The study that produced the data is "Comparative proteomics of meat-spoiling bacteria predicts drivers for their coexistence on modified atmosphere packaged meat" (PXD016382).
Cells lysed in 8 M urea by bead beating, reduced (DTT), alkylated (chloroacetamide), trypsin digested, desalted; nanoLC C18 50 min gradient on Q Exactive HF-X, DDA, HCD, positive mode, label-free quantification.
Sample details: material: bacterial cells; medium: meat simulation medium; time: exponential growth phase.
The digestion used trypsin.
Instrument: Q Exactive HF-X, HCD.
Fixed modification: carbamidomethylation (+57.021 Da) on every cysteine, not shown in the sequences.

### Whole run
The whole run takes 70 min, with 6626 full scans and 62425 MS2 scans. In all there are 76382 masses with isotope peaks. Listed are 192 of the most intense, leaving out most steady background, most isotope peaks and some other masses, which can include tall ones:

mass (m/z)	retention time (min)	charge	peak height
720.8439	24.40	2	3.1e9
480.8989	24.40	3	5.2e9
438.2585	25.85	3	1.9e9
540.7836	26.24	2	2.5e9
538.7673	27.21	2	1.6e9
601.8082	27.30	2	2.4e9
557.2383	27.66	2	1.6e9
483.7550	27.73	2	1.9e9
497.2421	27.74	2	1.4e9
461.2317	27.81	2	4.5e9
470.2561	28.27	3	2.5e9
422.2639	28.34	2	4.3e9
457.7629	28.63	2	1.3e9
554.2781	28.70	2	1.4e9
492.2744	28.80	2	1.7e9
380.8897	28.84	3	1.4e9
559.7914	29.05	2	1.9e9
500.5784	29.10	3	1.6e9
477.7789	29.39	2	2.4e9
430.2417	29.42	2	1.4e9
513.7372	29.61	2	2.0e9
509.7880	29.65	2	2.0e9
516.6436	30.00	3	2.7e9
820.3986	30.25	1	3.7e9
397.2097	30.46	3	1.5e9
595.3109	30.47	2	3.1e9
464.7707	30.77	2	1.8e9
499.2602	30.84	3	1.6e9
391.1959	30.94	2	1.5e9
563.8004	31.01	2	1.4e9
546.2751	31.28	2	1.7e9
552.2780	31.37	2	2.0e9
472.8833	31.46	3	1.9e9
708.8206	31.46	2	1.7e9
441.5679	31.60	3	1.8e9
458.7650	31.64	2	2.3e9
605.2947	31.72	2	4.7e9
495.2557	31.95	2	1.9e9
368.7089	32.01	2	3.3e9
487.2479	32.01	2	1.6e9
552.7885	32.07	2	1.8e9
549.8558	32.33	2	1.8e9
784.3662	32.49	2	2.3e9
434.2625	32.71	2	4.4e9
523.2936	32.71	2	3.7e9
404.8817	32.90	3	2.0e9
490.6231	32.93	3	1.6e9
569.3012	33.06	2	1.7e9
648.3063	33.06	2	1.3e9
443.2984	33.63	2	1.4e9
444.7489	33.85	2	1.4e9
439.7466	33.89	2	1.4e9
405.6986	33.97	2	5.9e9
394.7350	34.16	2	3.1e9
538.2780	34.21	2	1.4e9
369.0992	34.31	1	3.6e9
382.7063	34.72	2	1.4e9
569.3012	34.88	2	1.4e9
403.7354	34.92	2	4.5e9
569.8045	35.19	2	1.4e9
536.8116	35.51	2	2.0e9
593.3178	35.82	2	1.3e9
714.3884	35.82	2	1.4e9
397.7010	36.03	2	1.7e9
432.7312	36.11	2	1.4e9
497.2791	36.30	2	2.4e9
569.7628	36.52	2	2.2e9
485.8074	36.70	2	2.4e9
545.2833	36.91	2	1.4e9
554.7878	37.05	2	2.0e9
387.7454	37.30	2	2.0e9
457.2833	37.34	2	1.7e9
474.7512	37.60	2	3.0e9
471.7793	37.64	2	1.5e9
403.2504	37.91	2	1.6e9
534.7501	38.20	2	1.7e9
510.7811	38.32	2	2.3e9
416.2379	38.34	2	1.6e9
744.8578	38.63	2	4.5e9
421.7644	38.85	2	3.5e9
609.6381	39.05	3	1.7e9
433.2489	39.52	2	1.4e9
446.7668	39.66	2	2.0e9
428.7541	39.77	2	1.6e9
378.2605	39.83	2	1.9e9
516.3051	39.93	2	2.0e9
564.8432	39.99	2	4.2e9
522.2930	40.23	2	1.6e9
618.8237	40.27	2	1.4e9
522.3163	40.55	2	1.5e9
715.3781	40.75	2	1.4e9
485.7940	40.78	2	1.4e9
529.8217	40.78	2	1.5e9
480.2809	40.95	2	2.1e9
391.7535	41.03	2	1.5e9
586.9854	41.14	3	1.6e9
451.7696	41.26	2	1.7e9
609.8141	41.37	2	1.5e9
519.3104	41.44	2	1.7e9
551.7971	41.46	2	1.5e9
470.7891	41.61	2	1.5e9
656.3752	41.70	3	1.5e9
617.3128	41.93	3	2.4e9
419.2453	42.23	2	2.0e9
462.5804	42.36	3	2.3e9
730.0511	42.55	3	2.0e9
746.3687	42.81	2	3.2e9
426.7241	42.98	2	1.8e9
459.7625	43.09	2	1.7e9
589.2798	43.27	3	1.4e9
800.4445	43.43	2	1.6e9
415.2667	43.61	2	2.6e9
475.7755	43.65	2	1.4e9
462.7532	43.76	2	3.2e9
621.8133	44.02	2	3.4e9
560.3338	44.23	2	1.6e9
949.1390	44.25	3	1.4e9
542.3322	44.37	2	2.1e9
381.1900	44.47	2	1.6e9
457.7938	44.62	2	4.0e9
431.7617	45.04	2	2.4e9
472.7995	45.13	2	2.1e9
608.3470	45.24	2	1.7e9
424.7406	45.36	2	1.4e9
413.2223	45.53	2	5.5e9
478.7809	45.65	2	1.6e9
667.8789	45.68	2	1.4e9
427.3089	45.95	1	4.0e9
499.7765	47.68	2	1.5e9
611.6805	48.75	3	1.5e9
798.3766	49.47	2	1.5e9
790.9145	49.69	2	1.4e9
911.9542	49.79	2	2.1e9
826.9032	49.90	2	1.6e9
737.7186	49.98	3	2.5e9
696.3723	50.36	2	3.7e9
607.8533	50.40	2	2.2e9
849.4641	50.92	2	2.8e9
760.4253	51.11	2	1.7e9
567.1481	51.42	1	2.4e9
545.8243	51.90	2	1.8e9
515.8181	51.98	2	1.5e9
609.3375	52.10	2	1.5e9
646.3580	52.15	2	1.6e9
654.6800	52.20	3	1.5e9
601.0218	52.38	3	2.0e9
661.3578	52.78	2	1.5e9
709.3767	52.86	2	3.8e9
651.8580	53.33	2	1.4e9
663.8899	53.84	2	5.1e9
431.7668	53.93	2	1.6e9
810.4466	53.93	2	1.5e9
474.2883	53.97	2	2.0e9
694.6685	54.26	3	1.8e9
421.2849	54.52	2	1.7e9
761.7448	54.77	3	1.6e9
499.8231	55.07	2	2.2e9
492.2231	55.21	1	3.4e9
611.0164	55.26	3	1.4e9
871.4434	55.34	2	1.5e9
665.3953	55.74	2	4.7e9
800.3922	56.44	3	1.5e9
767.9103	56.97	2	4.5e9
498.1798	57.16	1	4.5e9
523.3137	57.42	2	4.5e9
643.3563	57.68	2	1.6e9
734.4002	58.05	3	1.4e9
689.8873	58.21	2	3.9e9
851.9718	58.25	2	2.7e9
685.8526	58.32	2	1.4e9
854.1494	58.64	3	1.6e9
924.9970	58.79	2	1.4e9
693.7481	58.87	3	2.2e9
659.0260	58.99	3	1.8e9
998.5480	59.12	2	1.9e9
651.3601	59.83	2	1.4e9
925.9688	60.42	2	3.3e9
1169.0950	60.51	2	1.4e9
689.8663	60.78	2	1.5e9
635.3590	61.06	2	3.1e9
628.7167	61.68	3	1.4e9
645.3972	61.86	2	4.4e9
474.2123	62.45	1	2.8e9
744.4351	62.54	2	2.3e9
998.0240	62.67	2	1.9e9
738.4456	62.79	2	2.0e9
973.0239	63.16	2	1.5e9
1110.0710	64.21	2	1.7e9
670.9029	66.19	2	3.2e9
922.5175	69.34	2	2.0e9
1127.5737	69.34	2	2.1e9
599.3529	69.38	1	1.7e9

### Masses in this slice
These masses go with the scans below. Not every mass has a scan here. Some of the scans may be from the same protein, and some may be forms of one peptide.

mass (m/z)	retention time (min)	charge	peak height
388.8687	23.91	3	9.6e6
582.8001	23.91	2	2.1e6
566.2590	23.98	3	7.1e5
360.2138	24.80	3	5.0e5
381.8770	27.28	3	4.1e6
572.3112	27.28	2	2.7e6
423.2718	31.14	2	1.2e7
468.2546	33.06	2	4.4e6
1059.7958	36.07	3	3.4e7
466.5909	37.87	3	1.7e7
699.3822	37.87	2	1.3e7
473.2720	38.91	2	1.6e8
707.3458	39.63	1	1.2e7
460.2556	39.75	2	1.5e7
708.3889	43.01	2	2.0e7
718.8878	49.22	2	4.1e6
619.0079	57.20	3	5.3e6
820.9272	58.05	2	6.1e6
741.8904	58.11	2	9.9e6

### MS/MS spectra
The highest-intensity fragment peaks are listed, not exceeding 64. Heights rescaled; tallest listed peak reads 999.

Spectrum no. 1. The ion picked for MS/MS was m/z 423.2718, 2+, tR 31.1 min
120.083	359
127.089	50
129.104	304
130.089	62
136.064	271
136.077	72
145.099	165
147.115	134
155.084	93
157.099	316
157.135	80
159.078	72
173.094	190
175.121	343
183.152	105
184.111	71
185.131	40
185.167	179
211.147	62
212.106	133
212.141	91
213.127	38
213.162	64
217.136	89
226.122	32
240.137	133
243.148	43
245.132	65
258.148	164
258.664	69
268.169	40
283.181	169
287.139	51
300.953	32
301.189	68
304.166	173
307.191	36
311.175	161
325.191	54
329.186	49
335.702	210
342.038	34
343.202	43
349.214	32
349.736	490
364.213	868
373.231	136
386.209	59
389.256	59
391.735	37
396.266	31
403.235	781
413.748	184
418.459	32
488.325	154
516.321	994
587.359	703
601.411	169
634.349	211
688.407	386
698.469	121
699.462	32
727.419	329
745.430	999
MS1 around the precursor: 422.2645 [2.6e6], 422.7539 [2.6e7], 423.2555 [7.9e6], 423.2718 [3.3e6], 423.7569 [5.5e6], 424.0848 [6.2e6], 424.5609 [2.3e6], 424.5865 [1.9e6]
Annotation: 147.115: y1; 389.256: y3; 488.325: y4; 601.411: y5; 698.469: y6; 349.736: y6^2; 245.132: b2; 129.104: y1-H2O; 130.089: y1-NH3; 217.136: a2; 120.083: immonium F
Suggested sequence: FPIVNKK
Match confidence: very likely
Also possible: none in contention
Protein: DRTGG domain-containing protein (RAK27_06340, A0AAW9JXN8)
Further peaks fit a co-eluting peptide: VGTAIVER/2 at m/z 422.75, with 157.099: b2; 175.121: y1; 258.148: b3; 304.166: y2; 329.186: b4; 403.235: y3; 516.321: y4; 587.359: y5; 688.407: y6; 745.430: y7

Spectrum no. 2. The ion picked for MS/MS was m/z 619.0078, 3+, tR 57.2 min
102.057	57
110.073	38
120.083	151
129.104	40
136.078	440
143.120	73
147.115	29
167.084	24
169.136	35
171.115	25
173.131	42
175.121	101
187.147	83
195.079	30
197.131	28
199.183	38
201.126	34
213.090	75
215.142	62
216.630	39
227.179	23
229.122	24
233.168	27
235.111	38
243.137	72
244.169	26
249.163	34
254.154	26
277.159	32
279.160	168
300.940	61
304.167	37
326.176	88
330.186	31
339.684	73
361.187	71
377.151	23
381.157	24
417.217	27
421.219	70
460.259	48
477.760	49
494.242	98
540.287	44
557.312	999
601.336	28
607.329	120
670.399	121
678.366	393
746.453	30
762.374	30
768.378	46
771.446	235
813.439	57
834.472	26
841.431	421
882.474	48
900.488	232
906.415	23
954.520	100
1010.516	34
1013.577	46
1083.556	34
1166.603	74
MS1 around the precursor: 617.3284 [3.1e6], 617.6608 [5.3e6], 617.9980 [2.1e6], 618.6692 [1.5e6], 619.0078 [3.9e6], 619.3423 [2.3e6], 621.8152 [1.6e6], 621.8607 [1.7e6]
Annotation: 175.121: y1; 304.167: y2; 361.187: y3; 460.259: y4; 557.312: y5; 279.160: y5^2; 670.399: y6; 771.446: y7; 900.488: y8; 1013.577: y9; 381.157: b3; 494.242: b4; 607.329: b5; 678.366: b6; 339.684: b6^2; 841.431: b7; 421.219: b7^2; 954.520: b8; 477.760: b8^2; 1083.556: b9; 540.287: y5-NH3; 882.474: y8-H2O; 1166.603: b10-H2O; 813.439: a7; 169.136: int. PV-CO; 187.147: int. TL-CO; 197.131: int. PV; 199.183: int. IL-CO; 215.142: int. TL; 227.179: int. IL; 235.111: int. AY; 243.137: int. IE; 249.163: int. YI-CO; 254.154: int. PVG; 277.159: int. YI; 102.057: immonium E; 110.073: immonium H; 136.078: immonium Y
Suggested sequence: HDQILAYIETLPVGER with an M+1 precursor
Match confidence: near certain
Also possible: none in contention
Protein: DRTGG domain-containing protein (RAK27_06340, A0AAW9JXN8)

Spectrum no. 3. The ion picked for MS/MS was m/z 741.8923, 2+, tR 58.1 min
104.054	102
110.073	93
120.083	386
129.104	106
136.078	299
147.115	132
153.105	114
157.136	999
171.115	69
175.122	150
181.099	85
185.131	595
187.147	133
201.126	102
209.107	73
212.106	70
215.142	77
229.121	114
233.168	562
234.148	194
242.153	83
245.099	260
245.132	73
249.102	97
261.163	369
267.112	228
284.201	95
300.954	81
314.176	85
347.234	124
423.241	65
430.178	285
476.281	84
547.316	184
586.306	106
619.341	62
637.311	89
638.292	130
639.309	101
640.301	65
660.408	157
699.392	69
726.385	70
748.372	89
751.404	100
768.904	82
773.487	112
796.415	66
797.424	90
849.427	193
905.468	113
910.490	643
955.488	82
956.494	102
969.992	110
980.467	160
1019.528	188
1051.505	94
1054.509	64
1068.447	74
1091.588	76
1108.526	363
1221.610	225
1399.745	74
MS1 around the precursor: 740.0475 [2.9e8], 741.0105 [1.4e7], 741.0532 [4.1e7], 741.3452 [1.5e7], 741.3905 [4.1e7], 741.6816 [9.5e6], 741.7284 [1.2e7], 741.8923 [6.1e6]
Annotation: 175.122: y1; 748.372: y6; 849.427: y7; 980.467: y8; 1051.505: y9; 1108.526: y10; 1221.610: y11; 261.163: b2; 233.168: a2; 242.153: int. IGA; 284.201: int. IIG; 104.054: immonium M; 120.083: immonium F
Suggested sequence: FIIGAMTEEAMLR with an M+1 precursor
Match confidence: near certain
Also possible: none in contention
Protein: DRTGG domain-containing protein (RAK27_06340, A0AAW9JXN8)

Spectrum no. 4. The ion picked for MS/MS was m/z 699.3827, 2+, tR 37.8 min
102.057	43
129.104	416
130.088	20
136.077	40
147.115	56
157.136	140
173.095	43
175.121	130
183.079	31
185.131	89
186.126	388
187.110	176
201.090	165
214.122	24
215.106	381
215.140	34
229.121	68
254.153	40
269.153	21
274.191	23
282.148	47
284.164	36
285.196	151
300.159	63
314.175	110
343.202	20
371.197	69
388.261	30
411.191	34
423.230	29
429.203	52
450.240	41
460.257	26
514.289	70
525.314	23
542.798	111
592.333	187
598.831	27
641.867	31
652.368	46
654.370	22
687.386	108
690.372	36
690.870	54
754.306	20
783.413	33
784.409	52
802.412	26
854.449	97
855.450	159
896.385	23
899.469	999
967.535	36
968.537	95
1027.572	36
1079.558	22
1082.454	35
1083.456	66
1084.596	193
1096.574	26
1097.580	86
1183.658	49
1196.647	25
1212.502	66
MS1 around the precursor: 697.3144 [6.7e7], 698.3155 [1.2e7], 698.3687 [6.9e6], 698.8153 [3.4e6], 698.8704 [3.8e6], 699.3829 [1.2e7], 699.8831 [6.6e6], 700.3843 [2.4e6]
Annotation: 175.121: y1; 460.257: y4; 687.386: y6; 802.412: y7; 899.469: y8; 450.240: y8^2; 1027.572: y9; 514.289: y9^2; 1084.596: y10; 542.798: y10^2; 1183.658: y11; 592.333: y11^2; 641.867: y12^2; 215.106: b2; 314.175: b3; 371.197: b4; 784.409: y7-H2O; 187.110: a2; 343.202: a4; 690.372: precursor-H2O^2; 690.870: precursor-NH3^2; 186.126: int. GK; 229.121: int. ID; 285.196: int. VGK
Suggested sequence: DVVGKPDNLGIDR
Match confidence: near certain
Also possible: none in contention
Protein: DRTGG domain-containing protein (RAK27_06340, A0AAW9JXN8)
Further peaks fit a co-eluting peptide: EAVEIAEEHAGLK/2 at m/z 698.37, with 147.115: y1; 201.090: b2; 300.159: b3; 388.261: y4; 429.203: b4; 654.370: y6; 783.413: y7; 854.449: y8; 967.535: y9; 1096.574: y10

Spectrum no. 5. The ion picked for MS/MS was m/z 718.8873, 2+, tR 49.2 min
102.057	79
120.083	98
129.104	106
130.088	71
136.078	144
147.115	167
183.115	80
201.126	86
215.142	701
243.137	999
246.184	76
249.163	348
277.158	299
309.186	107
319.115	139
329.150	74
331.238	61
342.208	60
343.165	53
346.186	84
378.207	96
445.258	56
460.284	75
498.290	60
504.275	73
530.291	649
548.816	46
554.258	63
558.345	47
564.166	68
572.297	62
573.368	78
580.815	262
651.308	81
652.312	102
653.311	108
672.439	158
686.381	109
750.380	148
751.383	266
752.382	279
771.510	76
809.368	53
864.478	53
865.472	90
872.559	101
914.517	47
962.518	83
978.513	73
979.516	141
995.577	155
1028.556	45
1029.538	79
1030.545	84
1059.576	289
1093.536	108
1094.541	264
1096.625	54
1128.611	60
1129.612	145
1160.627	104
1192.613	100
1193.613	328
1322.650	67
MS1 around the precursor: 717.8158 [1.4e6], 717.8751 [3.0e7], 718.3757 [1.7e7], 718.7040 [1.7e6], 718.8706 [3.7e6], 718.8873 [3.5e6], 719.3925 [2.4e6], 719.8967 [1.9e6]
Annotation: 346.186: y3; 445.258: y4; 558.345: y5; 962.518: y9; 1059.576: y10; 530.291: y10^2; 1160.627: y11; 580.815: y11^2; 277.158: b2; 378.207: b3; 995.577: y10-CH4SO; 498.290: y10-CH4SO^2; 1096.625: y11-CH4SO; 548.816: y11-CH4SO^2; 572.297: y11-NH3^2; 249.163: a2; 343.165: int. TPGS; 136.078: immonium Y
Suggested sequence: YITPGSLM(+15.99)IVGNR
Match confidence: very likely
Also possible: none in contention
Protein: DRTGG domain-containing protein (RAK27_06340, A0AAW9JXN8)
Further peaks fit a co-eluting peptide: IEVDNIVM(+15.99)EEVK/2 at m/z 717.37, with 147.115: y1; 243.137: b2; 246.184: y2; 342.208: b3; 504.275: y4; 651.308: y5; 750.380: y6

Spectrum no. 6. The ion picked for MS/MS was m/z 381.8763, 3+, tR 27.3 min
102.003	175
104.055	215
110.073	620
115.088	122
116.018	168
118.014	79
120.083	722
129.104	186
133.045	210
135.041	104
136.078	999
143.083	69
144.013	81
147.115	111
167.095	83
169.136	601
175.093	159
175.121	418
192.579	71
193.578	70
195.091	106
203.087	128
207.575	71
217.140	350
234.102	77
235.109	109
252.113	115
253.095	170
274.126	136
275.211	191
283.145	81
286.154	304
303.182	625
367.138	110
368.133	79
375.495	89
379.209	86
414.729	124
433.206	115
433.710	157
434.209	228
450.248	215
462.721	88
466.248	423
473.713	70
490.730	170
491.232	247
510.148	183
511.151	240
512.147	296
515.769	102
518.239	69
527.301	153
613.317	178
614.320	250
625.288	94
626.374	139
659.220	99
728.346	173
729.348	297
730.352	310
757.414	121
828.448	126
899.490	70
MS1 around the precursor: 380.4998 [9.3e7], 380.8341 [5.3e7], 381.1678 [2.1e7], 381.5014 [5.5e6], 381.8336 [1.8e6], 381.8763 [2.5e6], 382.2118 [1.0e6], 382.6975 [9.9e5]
Annotation: 147.115: y1; 275.211: y2; 527.301: y4; 626.374: y5; 757.414: y6; 379.209: y6^2; 828.448: y7; 414.729: y7^2; 899.490: y8; 450.248: y8^2; 515.769: y9^2; 129.104: y1-H2O; 217.140: a2; 274.126: int. MAA; 104.055: immonium M; 110.073: immonium H
Suggested sequence: LMAAMVHDKK
Match confidence: near certain
Also possible: none in contention
Protein: 3-dehydroquinate synthase (aroB, A0AAW9K1I0)

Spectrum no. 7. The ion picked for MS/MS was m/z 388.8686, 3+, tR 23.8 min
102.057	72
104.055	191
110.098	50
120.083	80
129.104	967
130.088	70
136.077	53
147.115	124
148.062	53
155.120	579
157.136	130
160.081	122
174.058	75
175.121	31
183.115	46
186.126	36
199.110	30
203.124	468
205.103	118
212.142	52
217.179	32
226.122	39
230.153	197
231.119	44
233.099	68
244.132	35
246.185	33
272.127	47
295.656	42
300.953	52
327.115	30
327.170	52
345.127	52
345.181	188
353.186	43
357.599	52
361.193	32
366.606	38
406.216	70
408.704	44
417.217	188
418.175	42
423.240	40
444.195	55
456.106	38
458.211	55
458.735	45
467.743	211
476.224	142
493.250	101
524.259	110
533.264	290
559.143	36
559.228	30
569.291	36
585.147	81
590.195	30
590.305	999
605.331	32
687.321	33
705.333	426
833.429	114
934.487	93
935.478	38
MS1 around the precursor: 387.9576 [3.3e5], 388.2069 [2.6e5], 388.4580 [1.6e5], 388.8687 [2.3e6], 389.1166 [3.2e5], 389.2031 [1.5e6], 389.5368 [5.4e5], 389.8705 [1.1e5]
Annotation: 147.115: y1; 246.185: y2; 406.216: y3; 493.250: y4; 590.305: y5; 295.656: y5^2; 705.333: y6; 833.429: y7; 417.217: y7^2; 934.487: y8; 467.743: y8^2; 533.264: y9^2; 231.119: b2; 129.104: y1-H2O; 130.088: y1-NH3; 476.224: y4-NH3; 687.321: y6-H2O; 408.704: y7-NH3^2; 458.735: y8-H2O^2; 524.259: y9-H2O^2; 203.124: a2; 205.103: int. MT-CO; 212.142: int. TK-H2O; 230.153: int. TK; 233.099: int. MT; 244.132: int. KD; 327.115: int. PSC-H2O; 327.170: int. TKD-H2O; 345.127: int. PSC; 345.181: int. TKD; 361.193: int. MTK; 444.195: int. PSCV; 104.055: immonium M
Suggested sequence: VMTKDPSCVK
Match confidence: near certain
Also possible: none in contention
Protein: DRTGG domain-containing protein (RAK27_06340, A0AAW9JXN8)

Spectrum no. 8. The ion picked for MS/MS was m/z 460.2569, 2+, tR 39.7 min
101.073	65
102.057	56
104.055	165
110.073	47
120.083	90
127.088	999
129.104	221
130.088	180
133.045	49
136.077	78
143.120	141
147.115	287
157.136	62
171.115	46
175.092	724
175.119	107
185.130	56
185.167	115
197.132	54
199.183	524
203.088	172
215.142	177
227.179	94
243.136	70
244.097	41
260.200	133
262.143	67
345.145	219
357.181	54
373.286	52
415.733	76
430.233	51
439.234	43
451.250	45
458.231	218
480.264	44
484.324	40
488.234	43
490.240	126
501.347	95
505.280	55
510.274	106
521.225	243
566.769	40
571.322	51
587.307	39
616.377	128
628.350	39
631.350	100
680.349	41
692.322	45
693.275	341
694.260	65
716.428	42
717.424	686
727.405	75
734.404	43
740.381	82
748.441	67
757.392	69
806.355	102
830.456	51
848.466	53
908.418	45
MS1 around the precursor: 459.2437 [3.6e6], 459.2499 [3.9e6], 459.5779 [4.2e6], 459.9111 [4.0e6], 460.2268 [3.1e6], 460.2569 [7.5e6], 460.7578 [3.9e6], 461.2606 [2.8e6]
Annotation: 147.115: y1; 260.200: y2; 373.286: y3; 501.347: y4; 616.377: y5; 717.424: y6; 848.466: y7; 203.088: b2; 129.104: y1-H2O; 130.088: y1-NH3; 484.324: y4-NH3; 830.456: y7-H2O; 415.733: y7-H2O^2; 175.092: a2; 451.250: precursor-H2O^2; 345.145: int. TDQ; 357.181: int. DQL; 458.231: int. TDQL; 101.073: immonium Q; 104.055: immonium M
Suggested sequence: AMTDQLIK
Match confidence: near certain
Also possible: none in contention
Protein: DRTGG domain-containing protein (RAK27_06340, A0AAW9JXN8)

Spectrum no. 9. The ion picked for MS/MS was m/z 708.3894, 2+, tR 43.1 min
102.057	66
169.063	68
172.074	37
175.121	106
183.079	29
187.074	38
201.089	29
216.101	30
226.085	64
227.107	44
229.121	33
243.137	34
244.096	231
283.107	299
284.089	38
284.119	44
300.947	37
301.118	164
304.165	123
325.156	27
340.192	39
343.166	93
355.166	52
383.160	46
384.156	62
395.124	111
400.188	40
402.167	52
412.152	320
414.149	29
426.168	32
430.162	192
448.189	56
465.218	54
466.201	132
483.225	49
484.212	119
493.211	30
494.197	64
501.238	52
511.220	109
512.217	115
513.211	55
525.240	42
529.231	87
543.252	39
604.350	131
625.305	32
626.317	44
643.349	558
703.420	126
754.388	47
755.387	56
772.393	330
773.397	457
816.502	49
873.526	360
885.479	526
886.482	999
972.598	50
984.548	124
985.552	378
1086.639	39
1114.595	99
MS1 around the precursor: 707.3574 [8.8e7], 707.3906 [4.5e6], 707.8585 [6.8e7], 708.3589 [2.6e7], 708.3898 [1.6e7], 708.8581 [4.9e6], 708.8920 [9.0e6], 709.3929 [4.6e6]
Annotation: 175.121: y1; 604.350: y5; 703.420: y6; 816.502: y7; 873.526: y8; 972.598: y9; 1086.639: y10; 201.089: b2; 543.252: b5; 183.079: b2-H2O; 426.168: b4-H2O; 525.240: b5-H2O; 102.057: a1
Suggested sequence: EAENVGLVSTIQR
Match confidence: very likely
Also possible: none in contention
Protein: DRTGG domain-containing protein (RAK27_06340, A0AAW9JXN8)
Further peaks fit a co-eluting peptide: EGNEVIEPLEER/2 at m/z 707.36, with 187.074: b2; 301.118: b3; 304.165: y2; 430.162: b4; 529.231: b5; 643.349: y5; 772.393: y6; 885.479: y7; 984.548: y8

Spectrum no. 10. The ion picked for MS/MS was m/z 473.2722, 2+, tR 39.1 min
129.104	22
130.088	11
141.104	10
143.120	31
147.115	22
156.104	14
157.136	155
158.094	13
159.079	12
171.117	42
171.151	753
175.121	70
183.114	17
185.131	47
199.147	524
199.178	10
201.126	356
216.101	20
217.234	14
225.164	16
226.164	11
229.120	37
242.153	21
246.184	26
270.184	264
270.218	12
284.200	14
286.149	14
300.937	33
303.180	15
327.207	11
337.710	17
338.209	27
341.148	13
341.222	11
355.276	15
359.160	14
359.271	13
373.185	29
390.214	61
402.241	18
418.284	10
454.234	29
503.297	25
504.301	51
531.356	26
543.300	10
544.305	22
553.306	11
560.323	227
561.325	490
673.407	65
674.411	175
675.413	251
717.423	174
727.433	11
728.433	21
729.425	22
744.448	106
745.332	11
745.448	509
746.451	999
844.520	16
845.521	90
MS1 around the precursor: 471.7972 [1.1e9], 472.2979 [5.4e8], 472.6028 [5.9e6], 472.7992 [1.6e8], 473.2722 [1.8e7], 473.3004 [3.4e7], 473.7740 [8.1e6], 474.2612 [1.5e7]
Annotation: 147.115: y1; 246.184: y2; 359.271: y3; 531.356: y5; 717.423: y7; 229.120: b2; 129.104: y1-H2O; 130.088: y1-NH3; 201.126: a2
Suggested sequence: DIGEATIVK
Match confidence: very likely
Also possible: none in contention
Protein: 3-dehydroquinate synthase (aroB, A0AAW9K1I0)
Further peaks fit a co-eluting peptide: VVAIGISQR/2 at m/z 471.80, with 175.121: y1; 199.147: b2; 270.184: b3; 303.180: y2; 390.214: y3; 503.297: y4; 560.323: y5; 673.407: y6; 744.448: y7

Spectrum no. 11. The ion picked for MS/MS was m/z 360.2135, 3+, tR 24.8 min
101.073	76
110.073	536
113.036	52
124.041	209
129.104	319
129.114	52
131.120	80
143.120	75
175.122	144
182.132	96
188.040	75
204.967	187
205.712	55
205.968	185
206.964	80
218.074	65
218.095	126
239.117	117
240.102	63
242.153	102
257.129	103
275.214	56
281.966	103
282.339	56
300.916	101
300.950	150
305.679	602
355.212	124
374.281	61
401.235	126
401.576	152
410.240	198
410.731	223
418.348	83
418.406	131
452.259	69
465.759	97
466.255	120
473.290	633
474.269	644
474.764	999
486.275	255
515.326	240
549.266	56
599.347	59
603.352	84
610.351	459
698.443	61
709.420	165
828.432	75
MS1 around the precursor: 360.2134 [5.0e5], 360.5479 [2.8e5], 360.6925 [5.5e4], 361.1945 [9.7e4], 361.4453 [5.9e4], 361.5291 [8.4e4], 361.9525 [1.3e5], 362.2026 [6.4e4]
Annotation: 175.122: y1; 473.290: y4; 610.351: y5; 305.679: y5^2; 709.420: y6; 355.212: y6^2; 242.153: b2; 410.731: y7-NH3^2; 474.764: y8-NH3^2; 452.259: b4-NH3; 101.073: immonium Q; 110.073: immonium H; 129.114: immonium R
Suggested sequence: IQQVHGQIR
Match confidence: near certain
Also possible: none in contention
Protein: LysR family transcriptional regulator (RAK27_06700, A0AAW9JRV8)

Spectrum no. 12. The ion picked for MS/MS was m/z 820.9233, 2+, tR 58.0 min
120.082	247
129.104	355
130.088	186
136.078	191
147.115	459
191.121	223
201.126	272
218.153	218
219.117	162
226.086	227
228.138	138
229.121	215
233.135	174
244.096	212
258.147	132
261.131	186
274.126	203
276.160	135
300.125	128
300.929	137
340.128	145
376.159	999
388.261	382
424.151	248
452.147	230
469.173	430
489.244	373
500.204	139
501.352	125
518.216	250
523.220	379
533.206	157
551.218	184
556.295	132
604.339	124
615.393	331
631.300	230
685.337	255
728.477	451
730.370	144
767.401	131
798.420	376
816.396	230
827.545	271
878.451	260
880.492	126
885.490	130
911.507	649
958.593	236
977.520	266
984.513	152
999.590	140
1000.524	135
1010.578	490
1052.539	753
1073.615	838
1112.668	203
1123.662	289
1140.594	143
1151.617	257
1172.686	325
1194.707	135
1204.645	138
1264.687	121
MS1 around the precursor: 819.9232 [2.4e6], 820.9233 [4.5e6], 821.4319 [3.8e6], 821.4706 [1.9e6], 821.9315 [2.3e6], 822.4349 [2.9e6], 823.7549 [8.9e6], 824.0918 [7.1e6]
Annotation: 147.115: y1; 276.160: y2; 604.339: y5; 767.401: y6; 880.492: y7; 1052.539: y9; 1151.617: y10; 1264.687: y11; 229.121: b2; 376.159: b3; 489.244: b4; 129.104: y1-H2O; 130.088: y1-NH3; 258.147: y2-H2O; 977.520: y8-H2O; 201.126: a2; 136.078: immonium Y
Suggested sequence: DIM(+15.99)LVGDIYTNLEK with an M+1 precursor
Match confidence: near certain
Also possible: none in contention
Protein: DRTGG domain-containing protein (RAK27_06340, A0AAW9JXN8)

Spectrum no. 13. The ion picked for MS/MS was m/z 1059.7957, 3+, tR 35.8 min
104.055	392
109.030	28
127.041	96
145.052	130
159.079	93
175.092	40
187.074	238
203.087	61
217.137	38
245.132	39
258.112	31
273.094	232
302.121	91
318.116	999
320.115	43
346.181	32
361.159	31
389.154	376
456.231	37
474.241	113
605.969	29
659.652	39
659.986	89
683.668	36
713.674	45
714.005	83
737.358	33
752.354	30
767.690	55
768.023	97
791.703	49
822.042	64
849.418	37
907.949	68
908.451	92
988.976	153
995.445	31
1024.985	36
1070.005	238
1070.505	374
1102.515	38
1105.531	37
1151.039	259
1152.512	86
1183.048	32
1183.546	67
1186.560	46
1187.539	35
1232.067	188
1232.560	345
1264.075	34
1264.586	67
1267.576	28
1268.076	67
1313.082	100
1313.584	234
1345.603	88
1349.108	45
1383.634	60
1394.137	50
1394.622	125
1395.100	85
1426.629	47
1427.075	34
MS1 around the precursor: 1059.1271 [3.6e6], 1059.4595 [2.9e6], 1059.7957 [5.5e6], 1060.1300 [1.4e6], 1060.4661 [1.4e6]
Annotation: no assignments
Suggested sequence: no peptide assigned

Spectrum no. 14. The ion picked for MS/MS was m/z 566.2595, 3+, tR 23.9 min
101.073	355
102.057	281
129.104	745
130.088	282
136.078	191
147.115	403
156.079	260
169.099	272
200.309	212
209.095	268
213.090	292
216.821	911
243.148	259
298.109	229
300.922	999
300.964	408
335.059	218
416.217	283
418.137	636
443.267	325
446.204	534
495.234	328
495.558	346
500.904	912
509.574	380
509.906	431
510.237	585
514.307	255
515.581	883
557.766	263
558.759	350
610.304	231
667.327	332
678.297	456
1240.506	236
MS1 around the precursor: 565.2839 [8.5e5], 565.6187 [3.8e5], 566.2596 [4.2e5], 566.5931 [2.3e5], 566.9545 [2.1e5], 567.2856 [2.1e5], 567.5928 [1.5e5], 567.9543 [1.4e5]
Annotation: no assignments
Suggested sequence: unidentified

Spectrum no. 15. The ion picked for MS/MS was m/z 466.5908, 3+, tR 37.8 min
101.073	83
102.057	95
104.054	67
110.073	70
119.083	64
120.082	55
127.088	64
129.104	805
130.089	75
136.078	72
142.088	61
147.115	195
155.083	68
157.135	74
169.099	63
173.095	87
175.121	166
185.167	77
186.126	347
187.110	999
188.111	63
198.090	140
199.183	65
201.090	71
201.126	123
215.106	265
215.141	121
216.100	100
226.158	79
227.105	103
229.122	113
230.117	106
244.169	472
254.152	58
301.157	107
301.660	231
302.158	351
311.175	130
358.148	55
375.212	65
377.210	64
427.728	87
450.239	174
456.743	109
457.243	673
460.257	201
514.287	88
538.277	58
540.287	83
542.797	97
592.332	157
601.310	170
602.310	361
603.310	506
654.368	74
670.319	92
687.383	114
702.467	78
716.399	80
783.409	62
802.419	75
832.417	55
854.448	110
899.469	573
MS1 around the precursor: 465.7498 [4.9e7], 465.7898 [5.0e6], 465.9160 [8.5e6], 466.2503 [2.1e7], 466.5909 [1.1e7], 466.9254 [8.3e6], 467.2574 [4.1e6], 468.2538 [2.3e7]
Same neutral mass as scan 4, in a different charge state and at about the same time. Recurring here: scan 4's y4, y6, y7, y8, y8^2, y9^2, y10^2 and y11^2.
Annotation: 175.121: y1; 460.257: y4; 687.383: y6; 802.419: y7; 899.469: y8; 450.239: y8^2; 514.287: y9^2; 542.797: y10^2; 592.332: y11^2; 215.106: b2; 187.110: a2; 188.111: a2 iso1
Suggested sequence: DVVGKPDNLGIDR
Match confidence: near certain
Also possible: none in contention
Protein: DRTGG domain-containing protein (RAK27_06340, A0AAW9JXN8)

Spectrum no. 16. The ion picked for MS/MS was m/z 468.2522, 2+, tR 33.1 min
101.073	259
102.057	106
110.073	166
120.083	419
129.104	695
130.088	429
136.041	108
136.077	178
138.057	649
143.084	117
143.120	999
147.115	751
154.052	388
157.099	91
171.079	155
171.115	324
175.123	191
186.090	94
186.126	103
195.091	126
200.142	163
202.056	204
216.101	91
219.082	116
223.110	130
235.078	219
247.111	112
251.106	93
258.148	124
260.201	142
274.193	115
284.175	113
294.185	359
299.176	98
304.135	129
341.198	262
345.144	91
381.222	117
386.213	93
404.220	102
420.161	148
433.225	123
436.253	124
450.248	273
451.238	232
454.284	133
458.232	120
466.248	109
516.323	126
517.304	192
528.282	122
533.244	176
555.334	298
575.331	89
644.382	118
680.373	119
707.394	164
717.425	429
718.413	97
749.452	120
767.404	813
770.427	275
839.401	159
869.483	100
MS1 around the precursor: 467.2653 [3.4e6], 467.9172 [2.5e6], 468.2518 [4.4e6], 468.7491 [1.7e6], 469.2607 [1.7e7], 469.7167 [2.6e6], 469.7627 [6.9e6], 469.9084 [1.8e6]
Compared with scan 8, this peptide measures about 15.99 Da heavier. Recurring here: that scan's y1, y2 and y6. Shifted by that mass: scan 8's b2 to 219.082.
Annotation: 147.115: y1; 260.201: y2; 717.425: y6; 219.082: b2; 130.088: y1-NH3
Suggested sequence: AM(+15.99)TDQLIK
Match confidence: very likely
Also possible: none in contention
Protein: DRTGG domain-containing protein (RAK27_06340, A0AAW9JXN8)

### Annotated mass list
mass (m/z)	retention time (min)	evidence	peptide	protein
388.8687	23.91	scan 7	VMTKDPSCVK	DRTGG domain-containing protein (A0AAW9JXN8)
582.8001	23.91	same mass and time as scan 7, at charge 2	VMTKDPSCVK	DRTGG domain-containing protein (A0AAW9JXN8)
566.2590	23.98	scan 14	not assigned	-
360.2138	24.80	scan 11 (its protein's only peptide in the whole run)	IQQVHGQIR	LysR family transcriptional regulator (A0AAW9JRV8) (rests on one peptide)
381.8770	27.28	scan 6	LMAAMVHDKK	aroB
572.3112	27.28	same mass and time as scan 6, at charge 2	LMAAMVHDKK	aroB
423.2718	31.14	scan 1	FPIVNKK	DRTGG domain-containing protein (A0AAW9JXN8)
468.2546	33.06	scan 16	AM(+15.99)TDQLIK	DRTGG domain-containing protein (A0AAW9JXN8)
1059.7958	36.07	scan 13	not assigned	-
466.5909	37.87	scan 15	DVVGKPDNLGIDR	DRTGG domain-containing protein (A0AAW9JXN8)
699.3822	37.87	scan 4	DVVGKPDNLGIDR	DRTGG domain-containing protein (A0AAW9JXN8)
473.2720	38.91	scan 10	DIGEATIVK	aroB
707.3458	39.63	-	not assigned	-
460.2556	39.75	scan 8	AMTDQLIK	DRTGG domain-containing protein (A0AAW9JXN8)
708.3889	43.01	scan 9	EAENVGLVSTIQR	DRTGG domain-containing protein (A0AAW9JXN8)
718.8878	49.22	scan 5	YITPGSLM(+15.99)IVGNR	DRTGG domain-containing protein (A0AAW9JXN8)
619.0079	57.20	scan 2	HDQILAYIETLPVGER with an M+1 precursor	DRTGG domain-containing protein (A0AAW9JXN8)
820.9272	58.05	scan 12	DIM(+15.99)LVGDIYTNLEK with an M+1 precursor	DRTGG domain-containing protein (A0AAW9JXN8)
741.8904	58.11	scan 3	FIIGAMTEEAMLR with an M+1 precursor	DRTGG domain-containing protein (A0AAW9JXN8)

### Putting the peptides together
- Scans 1, 2, 3, 4, 5, 7, 8, 9, 12, 15 and 16: 9 peptides of DRTGG domain-containing protein (RAK27_06340, A0AAW9JXN8). These scans cover residues 5-20, 43-55, 99-124, 178-185, 187-200, 225-231 and 242-264 of its 443 residues.
- Scans 6 and 10: 2 peptides of 3-dehydroquinate synthase (aroB, A0AAW9K1I0). These scans cover residues 312-321 and 334-342 of its 355 residues.